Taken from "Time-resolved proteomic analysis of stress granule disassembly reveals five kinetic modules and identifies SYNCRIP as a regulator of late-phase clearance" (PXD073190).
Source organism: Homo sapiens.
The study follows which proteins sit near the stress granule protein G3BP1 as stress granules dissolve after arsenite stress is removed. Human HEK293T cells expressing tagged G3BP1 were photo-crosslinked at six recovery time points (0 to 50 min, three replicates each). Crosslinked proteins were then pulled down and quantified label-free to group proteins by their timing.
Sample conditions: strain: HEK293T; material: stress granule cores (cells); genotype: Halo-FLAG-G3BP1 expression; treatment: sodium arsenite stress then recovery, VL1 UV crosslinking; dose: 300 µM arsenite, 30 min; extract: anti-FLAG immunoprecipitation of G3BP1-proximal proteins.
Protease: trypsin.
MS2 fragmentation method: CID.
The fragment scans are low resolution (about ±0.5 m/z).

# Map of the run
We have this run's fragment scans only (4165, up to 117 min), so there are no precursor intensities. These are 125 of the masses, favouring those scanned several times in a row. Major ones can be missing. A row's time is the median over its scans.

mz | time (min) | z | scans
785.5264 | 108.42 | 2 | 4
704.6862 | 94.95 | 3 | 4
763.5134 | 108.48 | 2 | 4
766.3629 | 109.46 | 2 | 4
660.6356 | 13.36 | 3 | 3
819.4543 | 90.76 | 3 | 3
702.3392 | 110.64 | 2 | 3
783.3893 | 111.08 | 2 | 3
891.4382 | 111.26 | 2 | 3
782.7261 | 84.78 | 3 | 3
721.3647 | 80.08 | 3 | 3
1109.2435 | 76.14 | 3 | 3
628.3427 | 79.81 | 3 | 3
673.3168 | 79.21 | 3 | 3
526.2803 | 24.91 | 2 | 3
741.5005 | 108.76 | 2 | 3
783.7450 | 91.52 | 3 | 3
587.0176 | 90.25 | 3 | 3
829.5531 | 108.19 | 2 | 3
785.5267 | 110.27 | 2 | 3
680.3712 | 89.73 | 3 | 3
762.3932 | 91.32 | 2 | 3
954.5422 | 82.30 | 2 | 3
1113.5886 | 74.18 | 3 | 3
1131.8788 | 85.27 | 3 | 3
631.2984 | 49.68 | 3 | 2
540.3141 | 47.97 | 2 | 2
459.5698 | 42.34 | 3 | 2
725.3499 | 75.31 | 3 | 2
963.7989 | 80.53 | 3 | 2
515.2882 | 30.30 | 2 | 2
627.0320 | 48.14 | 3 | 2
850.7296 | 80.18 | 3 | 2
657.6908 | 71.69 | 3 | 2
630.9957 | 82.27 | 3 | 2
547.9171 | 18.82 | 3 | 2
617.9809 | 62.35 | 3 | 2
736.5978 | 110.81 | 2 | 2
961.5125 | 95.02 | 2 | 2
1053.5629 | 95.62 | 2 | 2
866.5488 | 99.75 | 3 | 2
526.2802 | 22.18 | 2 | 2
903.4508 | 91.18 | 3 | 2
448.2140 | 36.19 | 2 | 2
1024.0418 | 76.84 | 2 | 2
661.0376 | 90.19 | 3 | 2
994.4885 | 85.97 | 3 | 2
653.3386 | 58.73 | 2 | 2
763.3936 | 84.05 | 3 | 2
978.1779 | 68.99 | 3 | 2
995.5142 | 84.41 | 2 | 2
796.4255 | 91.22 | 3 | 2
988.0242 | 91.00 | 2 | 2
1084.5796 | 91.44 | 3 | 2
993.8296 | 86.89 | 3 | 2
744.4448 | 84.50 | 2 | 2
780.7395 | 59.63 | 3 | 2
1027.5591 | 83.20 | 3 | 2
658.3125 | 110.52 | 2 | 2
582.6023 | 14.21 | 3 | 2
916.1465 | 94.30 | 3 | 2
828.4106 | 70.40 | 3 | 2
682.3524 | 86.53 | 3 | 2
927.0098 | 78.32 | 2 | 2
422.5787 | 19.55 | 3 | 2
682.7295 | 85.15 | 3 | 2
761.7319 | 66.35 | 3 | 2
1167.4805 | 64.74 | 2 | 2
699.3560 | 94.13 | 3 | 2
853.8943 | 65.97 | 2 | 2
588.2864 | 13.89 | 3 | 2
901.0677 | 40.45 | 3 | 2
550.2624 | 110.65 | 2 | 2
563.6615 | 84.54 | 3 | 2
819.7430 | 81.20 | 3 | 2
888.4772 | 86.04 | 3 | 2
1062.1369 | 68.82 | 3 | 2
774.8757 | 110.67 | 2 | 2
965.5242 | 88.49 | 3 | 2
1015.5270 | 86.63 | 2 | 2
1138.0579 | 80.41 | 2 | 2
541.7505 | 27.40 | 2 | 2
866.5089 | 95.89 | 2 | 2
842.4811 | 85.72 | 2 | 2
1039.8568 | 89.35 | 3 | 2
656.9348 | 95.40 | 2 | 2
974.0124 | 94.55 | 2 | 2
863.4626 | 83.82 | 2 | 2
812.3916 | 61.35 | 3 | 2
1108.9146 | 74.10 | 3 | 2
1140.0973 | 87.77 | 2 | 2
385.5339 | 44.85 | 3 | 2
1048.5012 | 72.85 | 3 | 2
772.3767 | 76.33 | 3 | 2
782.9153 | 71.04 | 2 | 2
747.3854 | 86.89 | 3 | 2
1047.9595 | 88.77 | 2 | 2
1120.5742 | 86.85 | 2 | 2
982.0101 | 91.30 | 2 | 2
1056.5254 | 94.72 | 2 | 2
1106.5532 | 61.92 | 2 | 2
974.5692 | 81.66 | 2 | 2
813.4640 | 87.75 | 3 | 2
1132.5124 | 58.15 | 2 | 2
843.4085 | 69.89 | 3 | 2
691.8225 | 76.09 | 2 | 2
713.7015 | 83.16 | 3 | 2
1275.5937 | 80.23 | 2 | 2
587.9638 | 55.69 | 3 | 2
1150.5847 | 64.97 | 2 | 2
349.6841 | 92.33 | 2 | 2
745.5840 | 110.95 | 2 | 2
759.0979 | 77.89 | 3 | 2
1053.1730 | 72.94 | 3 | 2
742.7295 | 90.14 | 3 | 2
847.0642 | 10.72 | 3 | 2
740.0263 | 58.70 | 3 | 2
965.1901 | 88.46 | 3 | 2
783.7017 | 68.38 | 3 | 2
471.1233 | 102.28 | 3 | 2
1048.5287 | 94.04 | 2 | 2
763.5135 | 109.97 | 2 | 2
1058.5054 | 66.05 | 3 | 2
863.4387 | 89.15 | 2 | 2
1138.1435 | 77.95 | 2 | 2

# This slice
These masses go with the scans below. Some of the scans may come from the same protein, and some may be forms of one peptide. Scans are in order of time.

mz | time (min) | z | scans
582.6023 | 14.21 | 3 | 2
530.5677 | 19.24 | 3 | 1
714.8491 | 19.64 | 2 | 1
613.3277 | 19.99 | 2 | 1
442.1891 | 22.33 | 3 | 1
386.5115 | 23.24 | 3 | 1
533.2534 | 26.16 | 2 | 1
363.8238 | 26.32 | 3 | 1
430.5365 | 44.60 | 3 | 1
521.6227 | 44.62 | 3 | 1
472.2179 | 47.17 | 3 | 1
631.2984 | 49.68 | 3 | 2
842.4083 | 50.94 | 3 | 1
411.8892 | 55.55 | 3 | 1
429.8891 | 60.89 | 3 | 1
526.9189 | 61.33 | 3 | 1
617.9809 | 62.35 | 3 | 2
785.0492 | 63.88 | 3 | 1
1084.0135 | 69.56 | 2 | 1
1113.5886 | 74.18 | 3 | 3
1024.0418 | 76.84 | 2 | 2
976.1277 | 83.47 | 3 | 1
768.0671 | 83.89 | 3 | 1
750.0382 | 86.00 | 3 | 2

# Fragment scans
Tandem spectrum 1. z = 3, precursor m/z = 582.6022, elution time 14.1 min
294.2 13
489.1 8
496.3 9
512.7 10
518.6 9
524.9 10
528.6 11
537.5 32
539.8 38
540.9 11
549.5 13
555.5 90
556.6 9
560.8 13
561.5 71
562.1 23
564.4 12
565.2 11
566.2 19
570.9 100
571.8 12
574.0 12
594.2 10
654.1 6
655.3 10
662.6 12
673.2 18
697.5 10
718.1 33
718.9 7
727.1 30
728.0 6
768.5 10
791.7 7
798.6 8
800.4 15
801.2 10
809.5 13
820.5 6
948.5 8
Peak assignments: 294.2 -> y2, 697.5 -> y5, 537.5 -> y8^2+, 539.8 -> y12^3+, 673.2 -> b5, 820.5 -> b6, 948.5 -> b7, 594.2 -> b9^2+, 662.6 -> b10^2+, 727.1 -> b11^2+, 655.3 -> b5-H2O, 718.1 -> b11-H2O^2+
Call: EREEEFKTHHEM(+15.99)K
Est. probability: 99%
Source protein: Bcl-2-associated transcription factor 1 (BCLAF1, Q9NYF8)

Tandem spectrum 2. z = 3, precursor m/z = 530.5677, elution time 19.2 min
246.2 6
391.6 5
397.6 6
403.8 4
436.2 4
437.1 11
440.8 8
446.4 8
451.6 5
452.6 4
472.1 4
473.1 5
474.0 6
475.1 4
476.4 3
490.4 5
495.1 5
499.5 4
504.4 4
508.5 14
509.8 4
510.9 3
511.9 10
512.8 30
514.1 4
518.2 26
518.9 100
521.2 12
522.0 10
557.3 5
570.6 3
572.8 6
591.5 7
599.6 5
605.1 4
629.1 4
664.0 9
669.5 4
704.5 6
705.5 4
Peak assignments: nothing assigned
Call: no reliable match

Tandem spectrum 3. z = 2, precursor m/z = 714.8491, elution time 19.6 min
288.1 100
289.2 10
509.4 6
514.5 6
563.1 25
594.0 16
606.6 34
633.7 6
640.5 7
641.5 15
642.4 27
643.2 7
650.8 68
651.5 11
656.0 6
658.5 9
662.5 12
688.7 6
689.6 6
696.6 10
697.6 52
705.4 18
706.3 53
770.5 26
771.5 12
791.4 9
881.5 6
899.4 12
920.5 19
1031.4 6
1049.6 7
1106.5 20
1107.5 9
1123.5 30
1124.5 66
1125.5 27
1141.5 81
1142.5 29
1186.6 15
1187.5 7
Peak assignments: 288.1 -> y2, 662.5 -> y5, 791.4 -> y6, 920.5 -> y7, 1049.6 -> y8, 1186.6 -> y9, 594.0 -> y9^2+, 650.8 -> y10^2+, 509.4 -> b4, 1141.5 -> b9, 1031.4 -> y8-H2O, 881.5 -> b7-NH3, 1123.5 -> b9-H2O, 1124.5 -> b9-NH3, 706.3 -> parent-H2O^2+, 1125.5 -> b9-NH3 isotope, 1142.5 -> b9 isotope, 1187.5 -> y9 isotope
Call: KNHEEEMKDLR
Est. probability: 99%
Source protein: Keratin, type I cytoskeletal 10 (KRT10, P13645) (or a close relative), a common contaminant

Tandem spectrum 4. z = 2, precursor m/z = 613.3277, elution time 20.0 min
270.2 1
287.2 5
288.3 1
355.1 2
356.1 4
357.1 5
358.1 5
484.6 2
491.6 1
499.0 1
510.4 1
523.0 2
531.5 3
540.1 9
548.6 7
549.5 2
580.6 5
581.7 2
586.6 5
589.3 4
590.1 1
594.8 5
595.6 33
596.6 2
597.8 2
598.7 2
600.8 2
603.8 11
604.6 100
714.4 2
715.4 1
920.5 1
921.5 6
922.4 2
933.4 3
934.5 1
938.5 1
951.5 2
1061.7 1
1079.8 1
Peak assignments: nothing assigned
Call: not identified

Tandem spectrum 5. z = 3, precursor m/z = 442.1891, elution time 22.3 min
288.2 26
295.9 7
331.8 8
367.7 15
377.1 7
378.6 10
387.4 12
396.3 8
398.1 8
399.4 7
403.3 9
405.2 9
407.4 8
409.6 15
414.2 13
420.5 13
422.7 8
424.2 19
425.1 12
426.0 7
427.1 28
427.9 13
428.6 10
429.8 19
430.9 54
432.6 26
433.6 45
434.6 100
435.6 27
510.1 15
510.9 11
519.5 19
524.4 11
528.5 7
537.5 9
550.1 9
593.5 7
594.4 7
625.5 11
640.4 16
Peak assignments: nothing assigned
Call: no peptide assigned

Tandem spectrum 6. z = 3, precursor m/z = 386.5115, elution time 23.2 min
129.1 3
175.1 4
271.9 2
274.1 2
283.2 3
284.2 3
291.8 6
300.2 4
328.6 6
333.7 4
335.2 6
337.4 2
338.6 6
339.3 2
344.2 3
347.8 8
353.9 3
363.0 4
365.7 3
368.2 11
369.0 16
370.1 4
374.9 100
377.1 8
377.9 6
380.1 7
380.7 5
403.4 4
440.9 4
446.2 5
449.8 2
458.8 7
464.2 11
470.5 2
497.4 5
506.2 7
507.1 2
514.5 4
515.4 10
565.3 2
Peak assignments: 175.1 -> y1, 335.2 -> y2, 464.2 -> y3, 515.4 -> y8^2+, 565.3 -> b5
Call: KLLEGEEC(+57.02)R + an aluminium ion in place of three protons (+23.958 Da) (site open)
Est. probability: 90%
Source protein: Keratin, type II cytoskeletal 2 epidermal (KRT2, P35908) (or a close relative), a common contaminant

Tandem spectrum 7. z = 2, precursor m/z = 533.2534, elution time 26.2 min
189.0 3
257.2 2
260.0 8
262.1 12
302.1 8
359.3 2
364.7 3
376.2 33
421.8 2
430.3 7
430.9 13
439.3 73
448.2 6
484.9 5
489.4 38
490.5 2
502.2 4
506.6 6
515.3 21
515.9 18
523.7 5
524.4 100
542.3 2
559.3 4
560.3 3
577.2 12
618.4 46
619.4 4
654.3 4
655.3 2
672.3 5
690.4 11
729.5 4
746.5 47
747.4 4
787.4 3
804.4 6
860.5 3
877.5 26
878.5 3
Peak assignments: 262.1 -> y2, 376.2 -> y3, 489.4 -> y4, 618.4 -> y5, 746.5 -> y6, 877.5 -> y7, 439.3 -> y7^2+, 189.0 -> b2, 448.2 -> b4, 577.2 -> b5, 690.4 -> b6, 804.4 -> b7, 359.3 -> y3-NH3, 729.5 -> y6-NH3, 860.5 -> y7-NH3, 430.3 -> b4-H2O, 559.3 -> b5-H2O, 672.3 -> b6-H2O, 787.4 -> b7-NH3, 524.4 -> parent-H2O^2+, 490.5 -> y4 isotope, 619.4 -> y5 isotope, 747.4 -> y6 isotope, 878.5 -> y7 isotope
Call: STMQELNSR
Est. probability: 99%
Source protein: Keratin, type I cytoskeletal 9 (KRT9, P35527) (or a close relative), a common contaminant

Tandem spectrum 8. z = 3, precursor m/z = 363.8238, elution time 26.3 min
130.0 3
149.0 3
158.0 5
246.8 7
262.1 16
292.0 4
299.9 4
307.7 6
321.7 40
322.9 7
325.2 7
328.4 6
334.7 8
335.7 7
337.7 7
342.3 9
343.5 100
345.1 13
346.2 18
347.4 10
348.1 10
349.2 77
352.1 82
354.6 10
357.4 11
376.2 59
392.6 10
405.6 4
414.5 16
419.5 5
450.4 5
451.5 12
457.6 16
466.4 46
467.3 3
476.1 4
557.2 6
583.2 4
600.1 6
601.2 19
Relative to scan 7, this peptide measures about 23.96 Da heavier. Shared peaks include that scan's y2 and y3. Moved by the same mass, divided by the ion's charge: that scan's b5 to 601.2, y7^2+ to 451.5.
Peak assignments: 262.1 -> y2, 376.2 -> y3, 321.7 -> y5^2+, 451.5 -> y7^2+, 601.2 -> b5, 414.5 -> b7^2+, 583.2 -> b5-H2O
Call: STMQELNSR + an aluminium ion in place of three protons (+23.958 Da) (site open)
Est. probability: 90%
Source protein: Keratin, type I cytoskeletal 9 (KRT9, P35527) (or a close relative), a common contaminant

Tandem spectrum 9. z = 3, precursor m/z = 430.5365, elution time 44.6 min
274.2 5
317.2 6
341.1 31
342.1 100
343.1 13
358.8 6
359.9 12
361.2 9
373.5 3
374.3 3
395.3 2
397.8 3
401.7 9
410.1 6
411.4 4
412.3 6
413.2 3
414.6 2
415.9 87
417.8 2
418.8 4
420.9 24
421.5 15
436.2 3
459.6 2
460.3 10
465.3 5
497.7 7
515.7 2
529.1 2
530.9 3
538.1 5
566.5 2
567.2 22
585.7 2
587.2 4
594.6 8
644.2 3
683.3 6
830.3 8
Peak assignments: 361.2 -> y3, 460.3 -> y4, 594.6 -> y10^2+, 683.3 -> b6, 342.1 -> b6^2+, 830.3 -> b7, 415.9 -> b7^2+, 465.3 -> b8^2+, 515.7 -> b9^2+
Call: TNAENEFVTIK with an aluminium ion in place of three protons (+23.958 Da) (unlocalised)
Est. probability: 90%
Source protein: Keratin, type II cytoskeletal 1 (KRT1, P04264) (or a close relative), a common contaminant

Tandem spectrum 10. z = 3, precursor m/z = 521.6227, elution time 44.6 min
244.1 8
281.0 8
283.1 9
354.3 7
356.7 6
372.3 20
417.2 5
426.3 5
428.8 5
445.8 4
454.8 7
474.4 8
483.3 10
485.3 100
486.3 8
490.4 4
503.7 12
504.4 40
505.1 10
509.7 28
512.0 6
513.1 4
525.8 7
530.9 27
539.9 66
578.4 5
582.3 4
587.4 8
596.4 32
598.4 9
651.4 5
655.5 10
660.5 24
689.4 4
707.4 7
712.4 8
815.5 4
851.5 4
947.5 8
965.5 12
Peak assignments: 485.3 -> y4 or b5, 530.9 -> b10-H2O^2+ or y9-H2O^2+, 539.9 -> y9^2+ or b10^2+
Call: EGLGKPQPRDRGPR
Est. probability: 35%
Source protein: Zinc finger protein 48 (ZNF48, Q96MX3), if the peptide is right

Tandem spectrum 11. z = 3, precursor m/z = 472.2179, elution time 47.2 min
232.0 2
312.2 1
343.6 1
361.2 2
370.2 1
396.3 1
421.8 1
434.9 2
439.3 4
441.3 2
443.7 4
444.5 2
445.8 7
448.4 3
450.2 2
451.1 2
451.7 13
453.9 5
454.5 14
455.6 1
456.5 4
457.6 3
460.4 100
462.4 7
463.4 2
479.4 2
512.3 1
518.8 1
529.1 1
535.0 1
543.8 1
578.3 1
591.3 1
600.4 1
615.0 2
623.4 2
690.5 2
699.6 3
Peak assignments: nothing assigned
Call: not identified

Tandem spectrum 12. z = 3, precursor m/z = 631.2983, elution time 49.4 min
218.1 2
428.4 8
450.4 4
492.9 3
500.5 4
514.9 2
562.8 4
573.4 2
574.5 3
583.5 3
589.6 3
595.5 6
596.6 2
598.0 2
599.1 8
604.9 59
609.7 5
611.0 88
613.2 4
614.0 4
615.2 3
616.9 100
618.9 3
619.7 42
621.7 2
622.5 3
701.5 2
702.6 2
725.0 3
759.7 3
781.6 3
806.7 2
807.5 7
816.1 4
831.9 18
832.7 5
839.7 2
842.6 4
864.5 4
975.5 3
Peak assignments: 218.1 -> y2, 701.5 -> y6, 781.6 -> b12^2+
Call: TLNDM(+15.99)RQEYEQLIAK plus an aluminium ion in place of three protons (+23.958 Da), site not determined
Est. probability: 40%
Source protein: Keratin, type I cytoskeletal 9 (KRT9, P35527) (or a close relative), a common contaminant, if the peptide is right

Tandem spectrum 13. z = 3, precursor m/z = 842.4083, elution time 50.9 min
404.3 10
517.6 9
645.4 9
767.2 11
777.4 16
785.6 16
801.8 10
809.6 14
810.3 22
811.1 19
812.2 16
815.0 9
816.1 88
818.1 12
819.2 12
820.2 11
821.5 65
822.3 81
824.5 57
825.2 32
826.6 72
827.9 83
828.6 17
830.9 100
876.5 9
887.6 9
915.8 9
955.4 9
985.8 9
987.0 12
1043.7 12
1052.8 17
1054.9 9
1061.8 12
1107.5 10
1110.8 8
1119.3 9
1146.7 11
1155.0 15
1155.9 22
Peak assignments: 404.3 -> y4, 517.6 -> y5, 645.4 -> y6, 887.6 -> y8, 955.4 -> y16^2+, 1155.9 -> y20^2+, 1107.5 -> b10, 1061.8 -> b18^2+, 1146.7 -> y20-H2O^2+
Call: SKAEAESLYQSKYEELQITAGR, carrying an aluminium ion in place of three protons (+23.958 Da) at an undetermined site
Est. probability: 40%
Source protein: Keratin, type II cytoskeletal 1 (KRT1, P04264) (or a close relative), a common contaminant, if the peptide is right

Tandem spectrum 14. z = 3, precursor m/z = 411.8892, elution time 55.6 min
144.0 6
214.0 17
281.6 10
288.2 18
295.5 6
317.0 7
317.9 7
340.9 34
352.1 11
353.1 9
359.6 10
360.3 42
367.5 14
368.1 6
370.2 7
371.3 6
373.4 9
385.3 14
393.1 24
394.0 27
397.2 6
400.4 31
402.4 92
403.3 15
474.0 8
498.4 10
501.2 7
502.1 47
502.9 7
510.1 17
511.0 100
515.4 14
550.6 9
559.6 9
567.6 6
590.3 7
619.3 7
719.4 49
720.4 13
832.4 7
Peak assignments: 288.2 -> y2, 402.4 -> y3, 515.4 -> y4, 370.2 -> y6^2+, 511.0 -> y9^2+, 214.0 -> b2, 719.4 -> b7, 360.3 -> b7^2+, 832.4 -> b8, 474.0 -> b9^2+, 385.3 -> y3-NH3, 498.4 -> y4-NH3, 403.3 -> y3 isotope, 720.4 -> b7 isotope
Call: VNPALAELNLR, carrying an aluminium ion in place of three protons (+23.958 Da) at an undetermined site
Est. probability: 90%
Source protein: Ribonuclease inhibitor (RNH1, P13489)

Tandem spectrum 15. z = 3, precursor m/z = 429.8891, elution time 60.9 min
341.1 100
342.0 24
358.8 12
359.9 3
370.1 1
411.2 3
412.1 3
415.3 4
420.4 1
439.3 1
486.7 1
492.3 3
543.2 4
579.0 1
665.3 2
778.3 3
Peak assignments: 439.3 -> y3, 665.3 -> b6, 778.3 -> b7, 492.3 -> y4-H2O, 543.2 -> y9-H2O^2+
Call: LALDVEIATYR plus an aluminium ion in place of three protons (+23.958 Da), site not determined
Est. probability: 40%
Source protein: Keratin, type II cytoskeletal 2 epidermal (KRT2, P35908) (or a close relative), a common contaminant, if the peptide is right

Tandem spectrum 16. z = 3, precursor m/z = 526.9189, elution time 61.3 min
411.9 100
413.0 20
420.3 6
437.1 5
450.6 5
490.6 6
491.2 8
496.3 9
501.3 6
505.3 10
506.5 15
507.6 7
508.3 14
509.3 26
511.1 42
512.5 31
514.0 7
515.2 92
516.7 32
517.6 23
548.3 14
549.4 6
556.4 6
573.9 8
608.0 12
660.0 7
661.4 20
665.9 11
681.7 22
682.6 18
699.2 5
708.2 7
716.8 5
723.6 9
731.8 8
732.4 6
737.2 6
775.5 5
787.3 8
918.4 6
Peak assignments: 548.3 -> y4, 661.4 -> y5, 918.4 -> b9, 516.7 -> b10^2+, 716.8 -> b13^2+, 549.4 -> y4 isotope
Call: SSGTSYPDVLKC(+57.02)LK, carrying an aluminium ion in place of three protons (+23.958 Da) at an undetermined site
Est. probability: 40%
Source protein: Serine protease 1 (PRSS1, P00760, Bos taurus), a common contaminant, if the peptide is right

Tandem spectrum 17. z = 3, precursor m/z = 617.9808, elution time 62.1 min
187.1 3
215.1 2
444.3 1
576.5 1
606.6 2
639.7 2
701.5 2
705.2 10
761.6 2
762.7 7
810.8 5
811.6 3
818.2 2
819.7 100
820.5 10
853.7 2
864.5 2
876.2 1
Peak assignments: 701.5 -> y6, 864.5 -> y7, 639.7 -> y10^2+, 762.7 -> y12^2+, 819.7 -> y13^2+, 818.2 -> b13^2+, 187.1 -> a2, 705.2 -> y11^2+ or b11^2+
Call: TLNDMRQEYEQLIAK
Est. probability: 99%
Source protein: Keratin, type I cytoskeletal 9 (KRT9, P35527) (or a close relative), a common contaminant

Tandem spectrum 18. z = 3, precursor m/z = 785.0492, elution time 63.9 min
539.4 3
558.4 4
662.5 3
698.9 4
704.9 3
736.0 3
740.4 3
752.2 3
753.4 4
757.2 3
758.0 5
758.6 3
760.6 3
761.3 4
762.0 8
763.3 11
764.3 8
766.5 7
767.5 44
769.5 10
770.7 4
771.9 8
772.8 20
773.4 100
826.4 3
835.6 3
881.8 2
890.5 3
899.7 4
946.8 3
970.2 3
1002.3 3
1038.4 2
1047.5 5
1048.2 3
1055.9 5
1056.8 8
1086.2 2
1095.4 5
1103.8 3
Peak assignments: 558.4 -> y10^2+, 835.6 -> y15^2+, 769.5 -> y7-H2O, 763.3 -> y14-NH3^2+, 770.7 -> y7-H2O isotope
Call: QISNLQQSISDAEQRGENALK with an aluminium ion in place of three protons (+23.958 Da) (unlocalised)
Est. probability: 40%
Source protein: Keratin, type II cytoskeletal 1 (KRT1, P04264) (or a close relative), a common contaminant, if the peptide is right

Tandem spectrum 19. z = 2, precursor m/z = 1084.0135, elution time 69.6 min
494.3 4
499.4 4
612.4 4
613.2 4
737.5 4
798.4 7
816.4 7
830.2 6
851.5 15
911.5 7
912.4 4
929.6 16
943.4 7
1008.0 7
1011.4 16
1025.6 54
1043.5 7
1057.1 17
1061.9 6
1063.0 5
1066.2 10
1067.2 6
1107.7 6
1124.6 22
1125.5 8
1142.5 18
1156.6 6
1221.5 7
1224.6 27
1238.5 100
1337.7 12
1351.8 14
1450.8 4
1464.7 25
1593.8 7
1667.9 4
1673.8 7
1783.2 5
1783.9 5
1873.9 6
Peak assignments: 494.3 -> y4, 737.5 -> y6, 851.5 -> y7, 1025.6 -> y8, 1124.6 -> y9, 1238.5 -> y10, 1351.8 -> y11, 1464.7 -> y12, 1593.8 -> y13, 816.4 -> b7, 929.6 -> b8, 1043.5 -> b9, 1142.5 -> b10, 1673.8 -> b14, 1873.9 -> b16, 1107.7 -> y9-NH3, 1221.5 -> y10-NH3, 798.4 -> b7-H2O
Call: GQC(+57.02)DLELINVC(+71.04)NENSLFK
Est. probability: 90%
Source protein: Clathrin heavy chain 1 (CLTC, Q00610)

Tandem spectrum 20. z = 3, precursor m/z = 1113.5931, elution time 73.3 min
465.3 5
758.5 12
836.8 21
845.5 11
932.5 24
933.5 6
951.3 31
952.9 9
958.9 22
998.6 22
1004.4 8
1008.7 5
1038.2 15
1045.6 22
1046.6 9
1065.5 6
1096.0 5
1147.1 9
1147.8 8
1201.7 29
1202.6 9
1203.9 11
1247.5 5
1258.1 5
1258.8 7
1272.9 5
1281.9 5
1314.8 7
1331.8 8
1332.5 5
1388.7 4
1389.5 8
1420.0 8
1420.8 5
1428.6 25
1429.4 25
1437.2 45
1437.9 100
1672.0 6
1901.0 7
Peak assignments: 758.5 -> y6, 845.5 -> y7, 1201.7 -> b12, 1247.5 -> b24^2+, 1901.0 -> b18-H2O, 951.3 -> b18-H2O^2+, 1281.9 -> b25-H2O^2+, 1202.6 -> b12 isotope
Call: GAGRSALGFWPTLAFLLC(+57.02)SFPAATSPC(+57.02)KILK picked at isotope +1
Est. probability: 60%
Source protein: Repulsive guidance molecule A (RGMA, Q96B86), if the peptide is right

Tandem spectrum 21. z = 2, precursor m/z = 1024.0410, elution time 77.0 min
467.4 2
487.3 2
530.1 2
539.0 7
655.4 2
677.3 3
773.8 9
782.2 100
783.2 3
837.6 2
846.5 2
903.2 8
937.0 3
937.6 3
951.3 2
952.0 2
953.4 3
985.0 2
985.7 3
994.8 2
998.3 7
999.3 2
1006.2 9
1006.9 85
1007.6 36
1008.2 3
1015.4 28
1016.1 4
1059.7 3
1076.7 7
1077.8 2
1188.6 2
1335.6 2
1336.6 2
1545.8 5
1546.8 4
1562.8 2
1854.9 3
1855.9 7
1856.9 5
Peak assignments: nothing assigned
Call: not identified

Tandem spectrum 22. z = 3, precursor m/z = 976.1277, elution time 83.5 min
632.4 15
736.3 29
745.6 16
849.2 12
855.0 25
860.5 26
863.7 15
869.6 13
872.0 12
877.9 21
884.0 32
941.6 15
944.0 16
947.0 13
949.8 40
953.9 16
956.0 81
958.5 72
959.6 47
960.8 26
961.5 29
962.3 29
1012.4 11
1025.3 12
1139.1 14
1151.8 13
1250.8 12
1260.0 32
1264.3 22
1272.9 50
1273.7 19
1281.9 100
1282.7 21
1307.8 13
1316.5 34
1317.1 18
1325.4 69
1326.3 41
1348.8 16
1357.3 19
Peak assignments: 632.4 -> y6, 745.6 -> y7, 860.5 -> y8, 1151.8 -> y20^2+, 1281.9 -> y22^2+, 1325.4 -> y23^2+, 884.0 -> y23^3+, 941.6 -> y9-H2O, 1139.1 -> b19-H2O^2+, 855.0 -> b14-H2O^2+ or y22^3+
Call: NYSPYYNTIDDLKDQIVDLTVGNNK + an aluminium ion in place of three protons (+23.958 Da) (site open)
Est. probability: 40%
Source protein: Keratin, type I cytoskeletal 9 (KRT9, P35527) (or a close relative), a common contaminant, if the peptide is right

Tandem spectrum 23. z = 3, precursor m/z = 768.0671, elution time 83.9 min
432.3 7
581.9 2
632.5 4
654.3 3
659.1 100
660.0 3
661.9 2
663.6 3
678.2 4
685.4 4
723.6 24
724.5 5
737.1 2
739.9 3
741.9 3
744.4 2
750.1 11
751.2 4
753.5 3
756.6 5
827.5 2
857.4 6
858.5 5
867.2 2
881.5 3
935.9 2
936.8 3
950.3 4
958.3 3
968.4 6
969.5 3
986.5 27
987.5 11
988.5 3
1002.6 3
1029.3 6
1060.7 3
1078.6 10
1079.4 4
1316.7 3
Peak assignments: 432.3 -> y3, 632.5 -> y5, 1002.6 -> y8, 581.9 -> y9^2+, 1316.7 -> y11, 659.1 -> y11^2+, 723.6 -> y12^2+, 986.5 -> b8, 1078.6 -> b18^2+, 987.5 -> b8 isotope
Call: LLC(+57.02)E(+14.02)TLLEPGC(+57.02)QLESLWVK
Est. probability: 35%
Source protein: Ribonuclease inhibitor (RNH1, P13489), if the peptide is right

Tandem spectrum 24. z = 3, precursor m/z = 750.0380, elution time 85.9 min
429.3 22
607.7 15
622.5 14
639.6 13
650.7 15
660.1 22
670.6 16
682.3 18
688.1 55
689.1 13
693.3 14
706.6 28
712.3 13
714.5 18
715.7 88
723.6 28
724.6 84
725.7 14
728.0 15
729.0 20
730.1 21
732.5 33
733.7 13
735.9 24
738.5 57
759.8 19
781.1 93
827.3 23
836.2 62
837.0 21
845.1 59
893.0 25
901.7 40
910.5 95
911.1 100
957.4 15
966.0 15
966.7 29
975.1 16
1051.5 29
Peak assignments: 622.5 -> y5, 660.1 -> y11^2+, 724.6 -> y12^2+, 781.1 -> y13^2+, 845.1 -> y14^2+, 910.5 -> y15^2+, 975.1 -> y16^2+, 429.3 -> b4, 693.3 -> b12^2+, 1051.5 -> b18^2+, 688.1 -> y17^3+ or b6
Call: ADLEMQIESLTEELAYLKK + an aluminium ion in place of three protons (+23.958 Da) (site open)
Est. probability: 90%
Source protein: Keratin, type I cytoskeletal 10 (KRT10, P13645) (or a close relative), a common contaminant

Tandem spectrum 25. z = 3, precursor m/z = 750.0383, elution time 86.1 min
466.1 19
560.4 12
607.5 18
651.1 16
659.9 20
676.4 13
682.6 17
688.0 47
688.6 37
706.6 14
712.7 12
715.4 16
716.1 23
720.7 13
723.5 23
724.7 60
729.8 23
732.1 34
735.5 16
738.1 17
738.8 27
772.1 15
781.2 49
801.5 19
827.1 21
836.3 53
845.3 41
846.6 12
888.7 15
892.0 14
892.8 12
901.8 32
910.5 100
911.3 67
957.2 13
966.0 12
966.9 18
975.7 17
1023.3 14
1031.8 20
Peak assignments: 735.5 -> y6, 888.7 -> y7, 659.9 -> y11^2+, 724.7 -> y12^2+, 781.2 -> y13^2+, 845.3 -> y14^2+, 910.5 -> y15^2+, 1031.8 -> y17^2+, 560.4 -> b5, 801.5 -> b7
Call: ADLEMQIESLTEELAYLKK with an aluminium ion in place of three protons (+23.958 Da) (unlocalised)
Est. probability: 40%
Source protein: Keratin, type I cytoskeletal 10 (KRT10, P13645) (or a close relative), a common contaminant, if the peptide is right

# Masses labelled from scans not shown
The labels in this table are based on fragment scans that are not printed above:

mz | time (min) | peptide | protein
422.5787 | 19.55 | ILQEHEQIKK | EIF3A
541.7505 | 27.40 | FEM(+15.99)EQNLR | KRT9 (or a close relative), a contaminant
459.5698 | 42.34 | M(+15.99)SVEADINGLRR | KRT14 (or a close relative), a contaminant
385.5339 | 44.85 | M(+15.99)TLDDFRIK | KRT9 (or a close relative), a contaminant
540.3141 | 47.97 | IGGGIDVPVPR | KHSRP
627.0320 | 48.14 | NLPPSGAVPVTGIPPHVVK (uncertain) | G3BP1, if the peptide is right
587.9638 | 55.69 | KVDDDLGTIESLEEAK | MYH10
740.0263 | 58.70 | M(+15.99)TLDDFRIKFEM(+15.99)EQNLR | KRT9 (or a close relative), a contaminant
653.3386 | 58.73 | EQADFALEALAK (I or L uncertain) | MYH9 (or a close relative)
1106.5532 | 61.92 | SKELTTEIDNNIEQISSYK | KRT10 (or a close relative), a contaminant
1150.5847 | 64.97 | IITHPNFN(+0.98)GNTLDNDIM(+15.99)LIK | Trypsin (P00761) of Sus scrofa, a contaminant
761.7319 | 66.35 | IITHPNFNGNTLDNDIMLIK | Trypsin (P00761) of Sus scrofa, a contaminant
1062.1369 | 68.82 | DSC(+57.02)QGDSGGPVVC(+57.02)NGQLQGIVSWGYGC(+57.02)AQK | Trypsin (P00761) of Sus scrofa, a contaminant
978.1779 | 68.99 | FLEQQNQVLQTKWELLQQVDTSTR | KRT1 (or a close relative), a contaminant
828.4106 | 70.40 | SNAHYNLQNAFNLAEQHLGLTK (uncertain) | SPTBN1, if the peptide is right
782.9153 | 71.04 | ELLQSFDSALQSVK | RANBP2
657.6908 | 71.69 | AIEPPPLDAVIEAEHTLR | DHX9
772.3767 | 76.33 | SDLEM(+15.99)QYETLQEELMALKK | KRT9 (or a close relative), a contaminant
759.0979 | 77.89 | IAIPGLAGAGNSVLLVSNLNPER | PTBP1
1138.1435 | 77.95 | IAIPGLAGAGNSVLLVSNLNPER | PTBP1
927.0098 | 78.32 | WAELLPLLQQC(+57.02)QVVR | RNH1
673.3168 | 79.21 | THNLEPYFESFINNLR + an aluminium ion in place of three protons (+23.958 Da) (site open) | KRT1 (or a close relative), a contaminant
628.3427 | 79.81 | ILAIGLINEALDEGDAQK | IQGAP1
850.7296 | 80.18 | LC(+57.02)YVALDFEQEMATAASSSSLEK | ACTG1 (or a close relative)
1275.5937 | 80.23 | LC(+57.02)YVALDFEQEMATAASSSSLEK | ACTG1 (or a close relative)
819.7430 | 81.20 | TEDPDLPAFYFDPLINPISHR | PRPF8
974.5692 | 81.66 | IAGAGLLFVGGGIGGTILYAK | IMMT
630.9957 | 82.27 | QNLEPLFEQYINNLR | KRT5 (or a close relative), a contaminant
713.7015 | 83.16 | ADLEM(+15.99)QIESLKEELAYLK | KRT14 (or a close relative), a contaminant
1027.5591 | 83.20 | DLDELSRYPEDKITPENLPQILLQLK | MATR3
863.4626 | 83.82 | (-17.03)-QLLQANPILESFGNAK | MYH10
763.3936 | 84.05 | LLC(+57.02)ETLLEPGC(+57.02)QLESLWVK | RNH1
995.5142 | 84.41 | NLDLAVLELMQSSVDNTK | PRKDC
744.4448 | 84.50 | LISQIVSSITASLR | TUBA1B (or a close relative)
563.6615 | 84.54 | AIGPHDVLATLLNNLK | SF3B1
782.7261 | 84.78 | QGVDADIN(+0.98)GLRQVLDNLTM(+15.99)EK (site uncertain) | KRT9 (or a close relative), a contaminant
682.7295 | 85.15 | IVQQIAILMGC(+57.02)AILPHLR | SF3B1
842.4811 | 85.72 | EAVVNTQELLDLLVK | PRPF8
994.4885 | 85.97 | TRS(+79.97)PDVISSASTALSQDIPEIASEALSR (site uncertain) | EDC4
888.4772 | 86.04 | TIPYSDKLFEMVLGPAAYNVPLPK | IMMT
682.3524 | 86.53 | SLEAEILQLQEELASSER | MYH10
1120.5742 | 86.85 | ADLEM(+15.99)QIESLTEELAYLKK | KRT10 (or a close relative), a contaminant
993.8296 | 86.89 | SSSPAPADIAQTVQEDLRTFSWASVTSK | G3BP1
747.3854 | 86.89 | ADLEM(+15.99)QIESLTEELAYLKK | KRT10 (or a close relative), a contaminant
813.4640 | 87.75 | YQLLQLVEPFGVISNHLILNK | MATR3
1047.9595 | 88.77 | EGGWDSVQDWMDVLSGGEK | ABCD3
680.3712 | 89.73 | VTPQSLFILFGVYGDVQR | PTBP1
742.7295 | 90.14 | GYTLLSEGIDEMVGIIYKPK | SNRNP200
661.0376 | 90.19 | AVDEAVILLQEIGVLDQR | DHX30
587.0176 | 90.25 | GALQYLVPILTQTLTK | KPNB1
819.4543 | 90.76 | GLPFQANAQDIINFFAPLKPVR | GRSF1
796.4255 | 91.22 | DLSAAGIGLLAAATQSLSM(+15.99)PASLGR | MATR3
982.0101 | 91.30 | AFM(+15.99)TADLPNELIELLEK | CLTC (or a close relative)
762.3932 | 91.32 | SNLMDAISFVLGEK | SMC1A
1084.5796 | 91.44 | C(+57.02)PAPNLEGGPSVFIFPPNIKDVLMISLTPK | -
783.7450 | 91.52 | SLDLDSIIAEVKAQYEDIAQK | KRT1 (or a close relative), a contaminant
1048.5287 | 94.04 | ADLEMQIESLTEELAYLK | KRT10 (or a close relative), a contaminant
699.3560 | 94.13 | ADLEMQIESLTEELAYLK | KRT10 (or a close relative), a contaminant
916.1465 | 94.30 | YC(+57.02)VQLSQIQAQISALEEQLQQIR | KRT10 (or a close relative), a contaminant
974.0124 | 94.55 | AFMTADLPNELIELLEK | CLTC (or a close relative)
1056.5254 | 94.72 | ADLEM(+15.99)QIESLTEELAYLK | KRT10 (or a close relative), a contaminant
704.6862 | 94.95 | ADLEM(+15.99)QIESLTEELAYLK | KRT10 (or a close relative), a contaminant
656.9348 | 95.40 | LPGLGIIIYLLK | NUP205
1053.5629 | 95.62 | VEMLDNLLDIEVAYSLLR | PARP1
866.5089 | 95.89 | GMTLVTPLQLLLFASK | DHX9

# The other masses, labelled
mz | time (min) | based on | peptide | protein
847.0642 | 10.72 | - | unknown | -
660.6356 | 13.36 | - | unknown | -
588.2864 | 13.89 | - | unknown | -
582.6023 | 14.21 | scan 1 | EREEEFKTHHEM(+15.99)K | BCLAF1
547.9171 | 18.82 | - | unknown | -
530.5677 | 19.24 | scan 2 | unknown | -
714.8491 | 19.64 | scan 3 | KNHEEEMKDLR | KRT10 (or a close relative), a contaminant
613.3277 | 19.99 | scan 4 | unknown | -
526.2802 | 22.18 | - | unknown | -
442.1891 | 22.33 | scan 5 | unknown | -
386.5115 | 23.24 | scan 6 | KLLEGEEC(+57.02)R + an aluminium ion in place of three protons (+23.958 Da) (site open) | KRT2 (or a close relative), a contaminant
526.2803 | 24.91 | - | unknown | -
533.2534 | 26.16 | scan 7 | STMQELNSR | KRT9 (or a close relative), a contaminant
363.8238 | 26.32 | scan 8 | STMQELNSR + an aluminium ion in place of three protons (+23.958 Da) (site open) | KRT9 (or a close relative), a contaminant
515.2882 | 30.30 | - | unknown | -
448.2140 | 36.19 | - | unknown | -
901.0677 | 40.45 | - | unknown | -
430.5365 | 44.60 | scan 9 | TNAENEFVTIK with an aluminium ion in place of three protons (+23.958 Da); the site is not settled | KRT1 (or a close relative), a contaminant
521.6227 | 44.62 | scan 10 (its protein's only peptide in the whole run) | EGLGKPQPRDRGPR (only a guess) | ZNF48, if the peptide is right (rests on one peptide)
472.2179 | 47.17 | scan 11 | unknown | -
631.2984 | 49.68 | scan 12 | TLNDM(+15.99)RQEYEQLIAK with an aluminium ion in place of three protons (+23.958 Da) (unlocalised) (only a guess) | KRT9 (or a close relative), a contaminant, if the peptide is right
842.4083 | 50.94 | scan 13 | SKAEAESLYQSKYEELQITAGR and an aluminium ion in place of three protons (+23.958 Da), position not fixed by the fragments (only a guess) | KRT1 (or a close relative), a contaminant, if the peptide is right
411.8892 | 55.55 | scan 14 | VNPALAELNLR plus an aluminium ion in place of three protons (+23.958 Da), site not determined | RNH1
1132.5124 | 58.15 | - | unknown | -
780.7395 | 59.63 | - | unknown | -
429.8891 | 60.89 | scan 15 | LALDVEIATYR with an aluminium ion in place of three protons (+23.958 Da) (unlocalised) (only a guess) | KRT2 (or a close relative), a contaminant, if the peptide is right
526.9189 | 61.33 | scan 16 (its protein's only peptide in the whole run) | SSGTSYPDVLKC(+57.02)LK and an aluminium ion in place of three protons (+23.958 Da), position not fixed by the fragments (only a guess) | PRSS1 of Bos taurus, a contaminant, if the peptide is right (rests on one peptide)
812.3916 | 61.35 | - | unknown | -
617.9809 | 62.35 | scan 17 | TLNDMRQEYEQLIAK | KRT9 (or a close relative), a contaminant
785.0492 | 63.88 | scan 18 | QISNLQQSISDAEQRGENALK with an aluminium ion in place of three protons (+23.958 Da) (unlocalised) (only a guess) | KRT1 (or a close relative), a contaminant, if the peptide is right
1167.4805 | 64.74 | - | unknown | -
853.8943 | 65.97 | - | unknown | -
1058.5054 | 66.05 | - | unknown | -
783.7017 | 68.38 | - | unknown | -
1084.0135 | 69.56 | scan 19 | GQC(+57.02)DLELINVC(+71.04)NENSLFK | CLTC
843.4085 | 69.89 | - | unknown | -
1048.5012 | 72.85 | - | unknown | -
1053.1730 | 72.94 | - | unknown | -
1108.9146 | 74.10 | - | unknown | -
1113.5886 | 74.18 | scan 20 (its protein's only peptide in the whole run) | GAGRSALGFWPTLAFLLC(+57.02)SFPAATSPC(+57.02)KILK picked at isotope +1 (uncertain) | RGMA, if the peptide is right (rests on one peptide)
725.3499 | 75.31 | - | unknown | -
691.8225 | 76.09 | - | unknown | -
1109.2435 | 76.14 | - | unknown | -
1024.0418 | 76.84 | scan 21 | unknown | -
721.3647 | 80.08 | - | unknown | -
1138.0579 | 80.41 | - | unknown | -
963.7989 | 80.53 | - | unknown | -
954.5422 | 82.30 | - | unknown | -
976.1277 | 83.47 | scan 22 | NYSPYYNTIDDLKDQIVDLTVGNNK + an aluminium ion in place of three protons (+23.958 Da) (site open) (only a guess) | KRT9 (or a close relative), a contaminant, if the peptide is right
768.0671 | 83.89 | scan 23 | LLC(+57.02)E(+14.02)TLLEPGC(+57.02)QLESLWVK (only a guess) | RNH1, if the peptide is right
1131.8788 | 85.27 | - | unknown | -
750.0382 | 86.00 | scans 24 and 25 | ADLEMQIESLTEELAYLKK + an aluminium ion in place of three protons (+23.958 Da) (site open) | KRT10 (or a close relative), a contaminant
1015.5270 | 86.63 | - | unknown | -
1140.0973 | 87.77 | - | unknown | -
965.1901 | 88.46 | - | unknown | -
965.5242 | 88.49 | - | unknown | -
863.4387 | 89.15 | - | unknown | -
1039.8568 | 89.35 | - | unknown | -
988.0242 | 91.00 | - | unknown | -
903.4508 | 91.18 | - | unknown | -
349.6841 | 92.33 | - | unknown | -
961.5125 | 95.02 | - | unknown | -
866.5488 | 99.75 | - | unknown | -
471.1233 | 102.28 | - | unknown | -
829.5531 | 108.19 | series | likely a PEG-type polymer or detergent, in a series with steps of C2H4O | -
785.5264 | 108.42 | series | likely a PEG-type polymer or detergent, in a series with steps of C2H4O | -
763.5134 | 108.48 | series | likely a PEG-type polymer or detergent, in a series with steps of C2H4O | -
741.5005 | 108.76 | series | likely a PEG-type polymer or detergent, in a series with steps of C2H4O | -
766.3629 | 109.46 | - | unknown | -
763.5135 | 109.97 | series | likely a PEG-type polymer or detergent, in a series with steps of C2H4O | -
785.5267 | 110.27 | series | likely a PEG-type polymer or detergent, in a series with steps of C2H4O | -
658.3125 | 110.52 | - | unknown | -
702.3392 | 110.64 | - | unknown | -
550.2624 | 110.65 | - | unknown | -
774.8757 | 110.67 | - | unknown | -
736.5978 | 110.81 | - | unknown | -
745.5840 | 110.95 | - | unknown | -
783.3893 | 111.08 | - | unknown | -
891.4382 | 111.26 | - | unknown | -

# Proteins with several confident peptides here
- Scans 3 and 24: 2 peptides of Keratin, type I cytoskeletal 10 (KRT10, P13645), a common contaminant. These scans cover residues 267-295 of its 584 residues. Scan 25 may belong here too.
- Scans 7, 8 and 17: 2 peptides of Keratin, type I cytoskeletal 9 (KRT9, P35527), a common contaminant. These scans cover residues 155-163 and 322-336 of its 623 residues. Scans 12 and 22 may belong here too.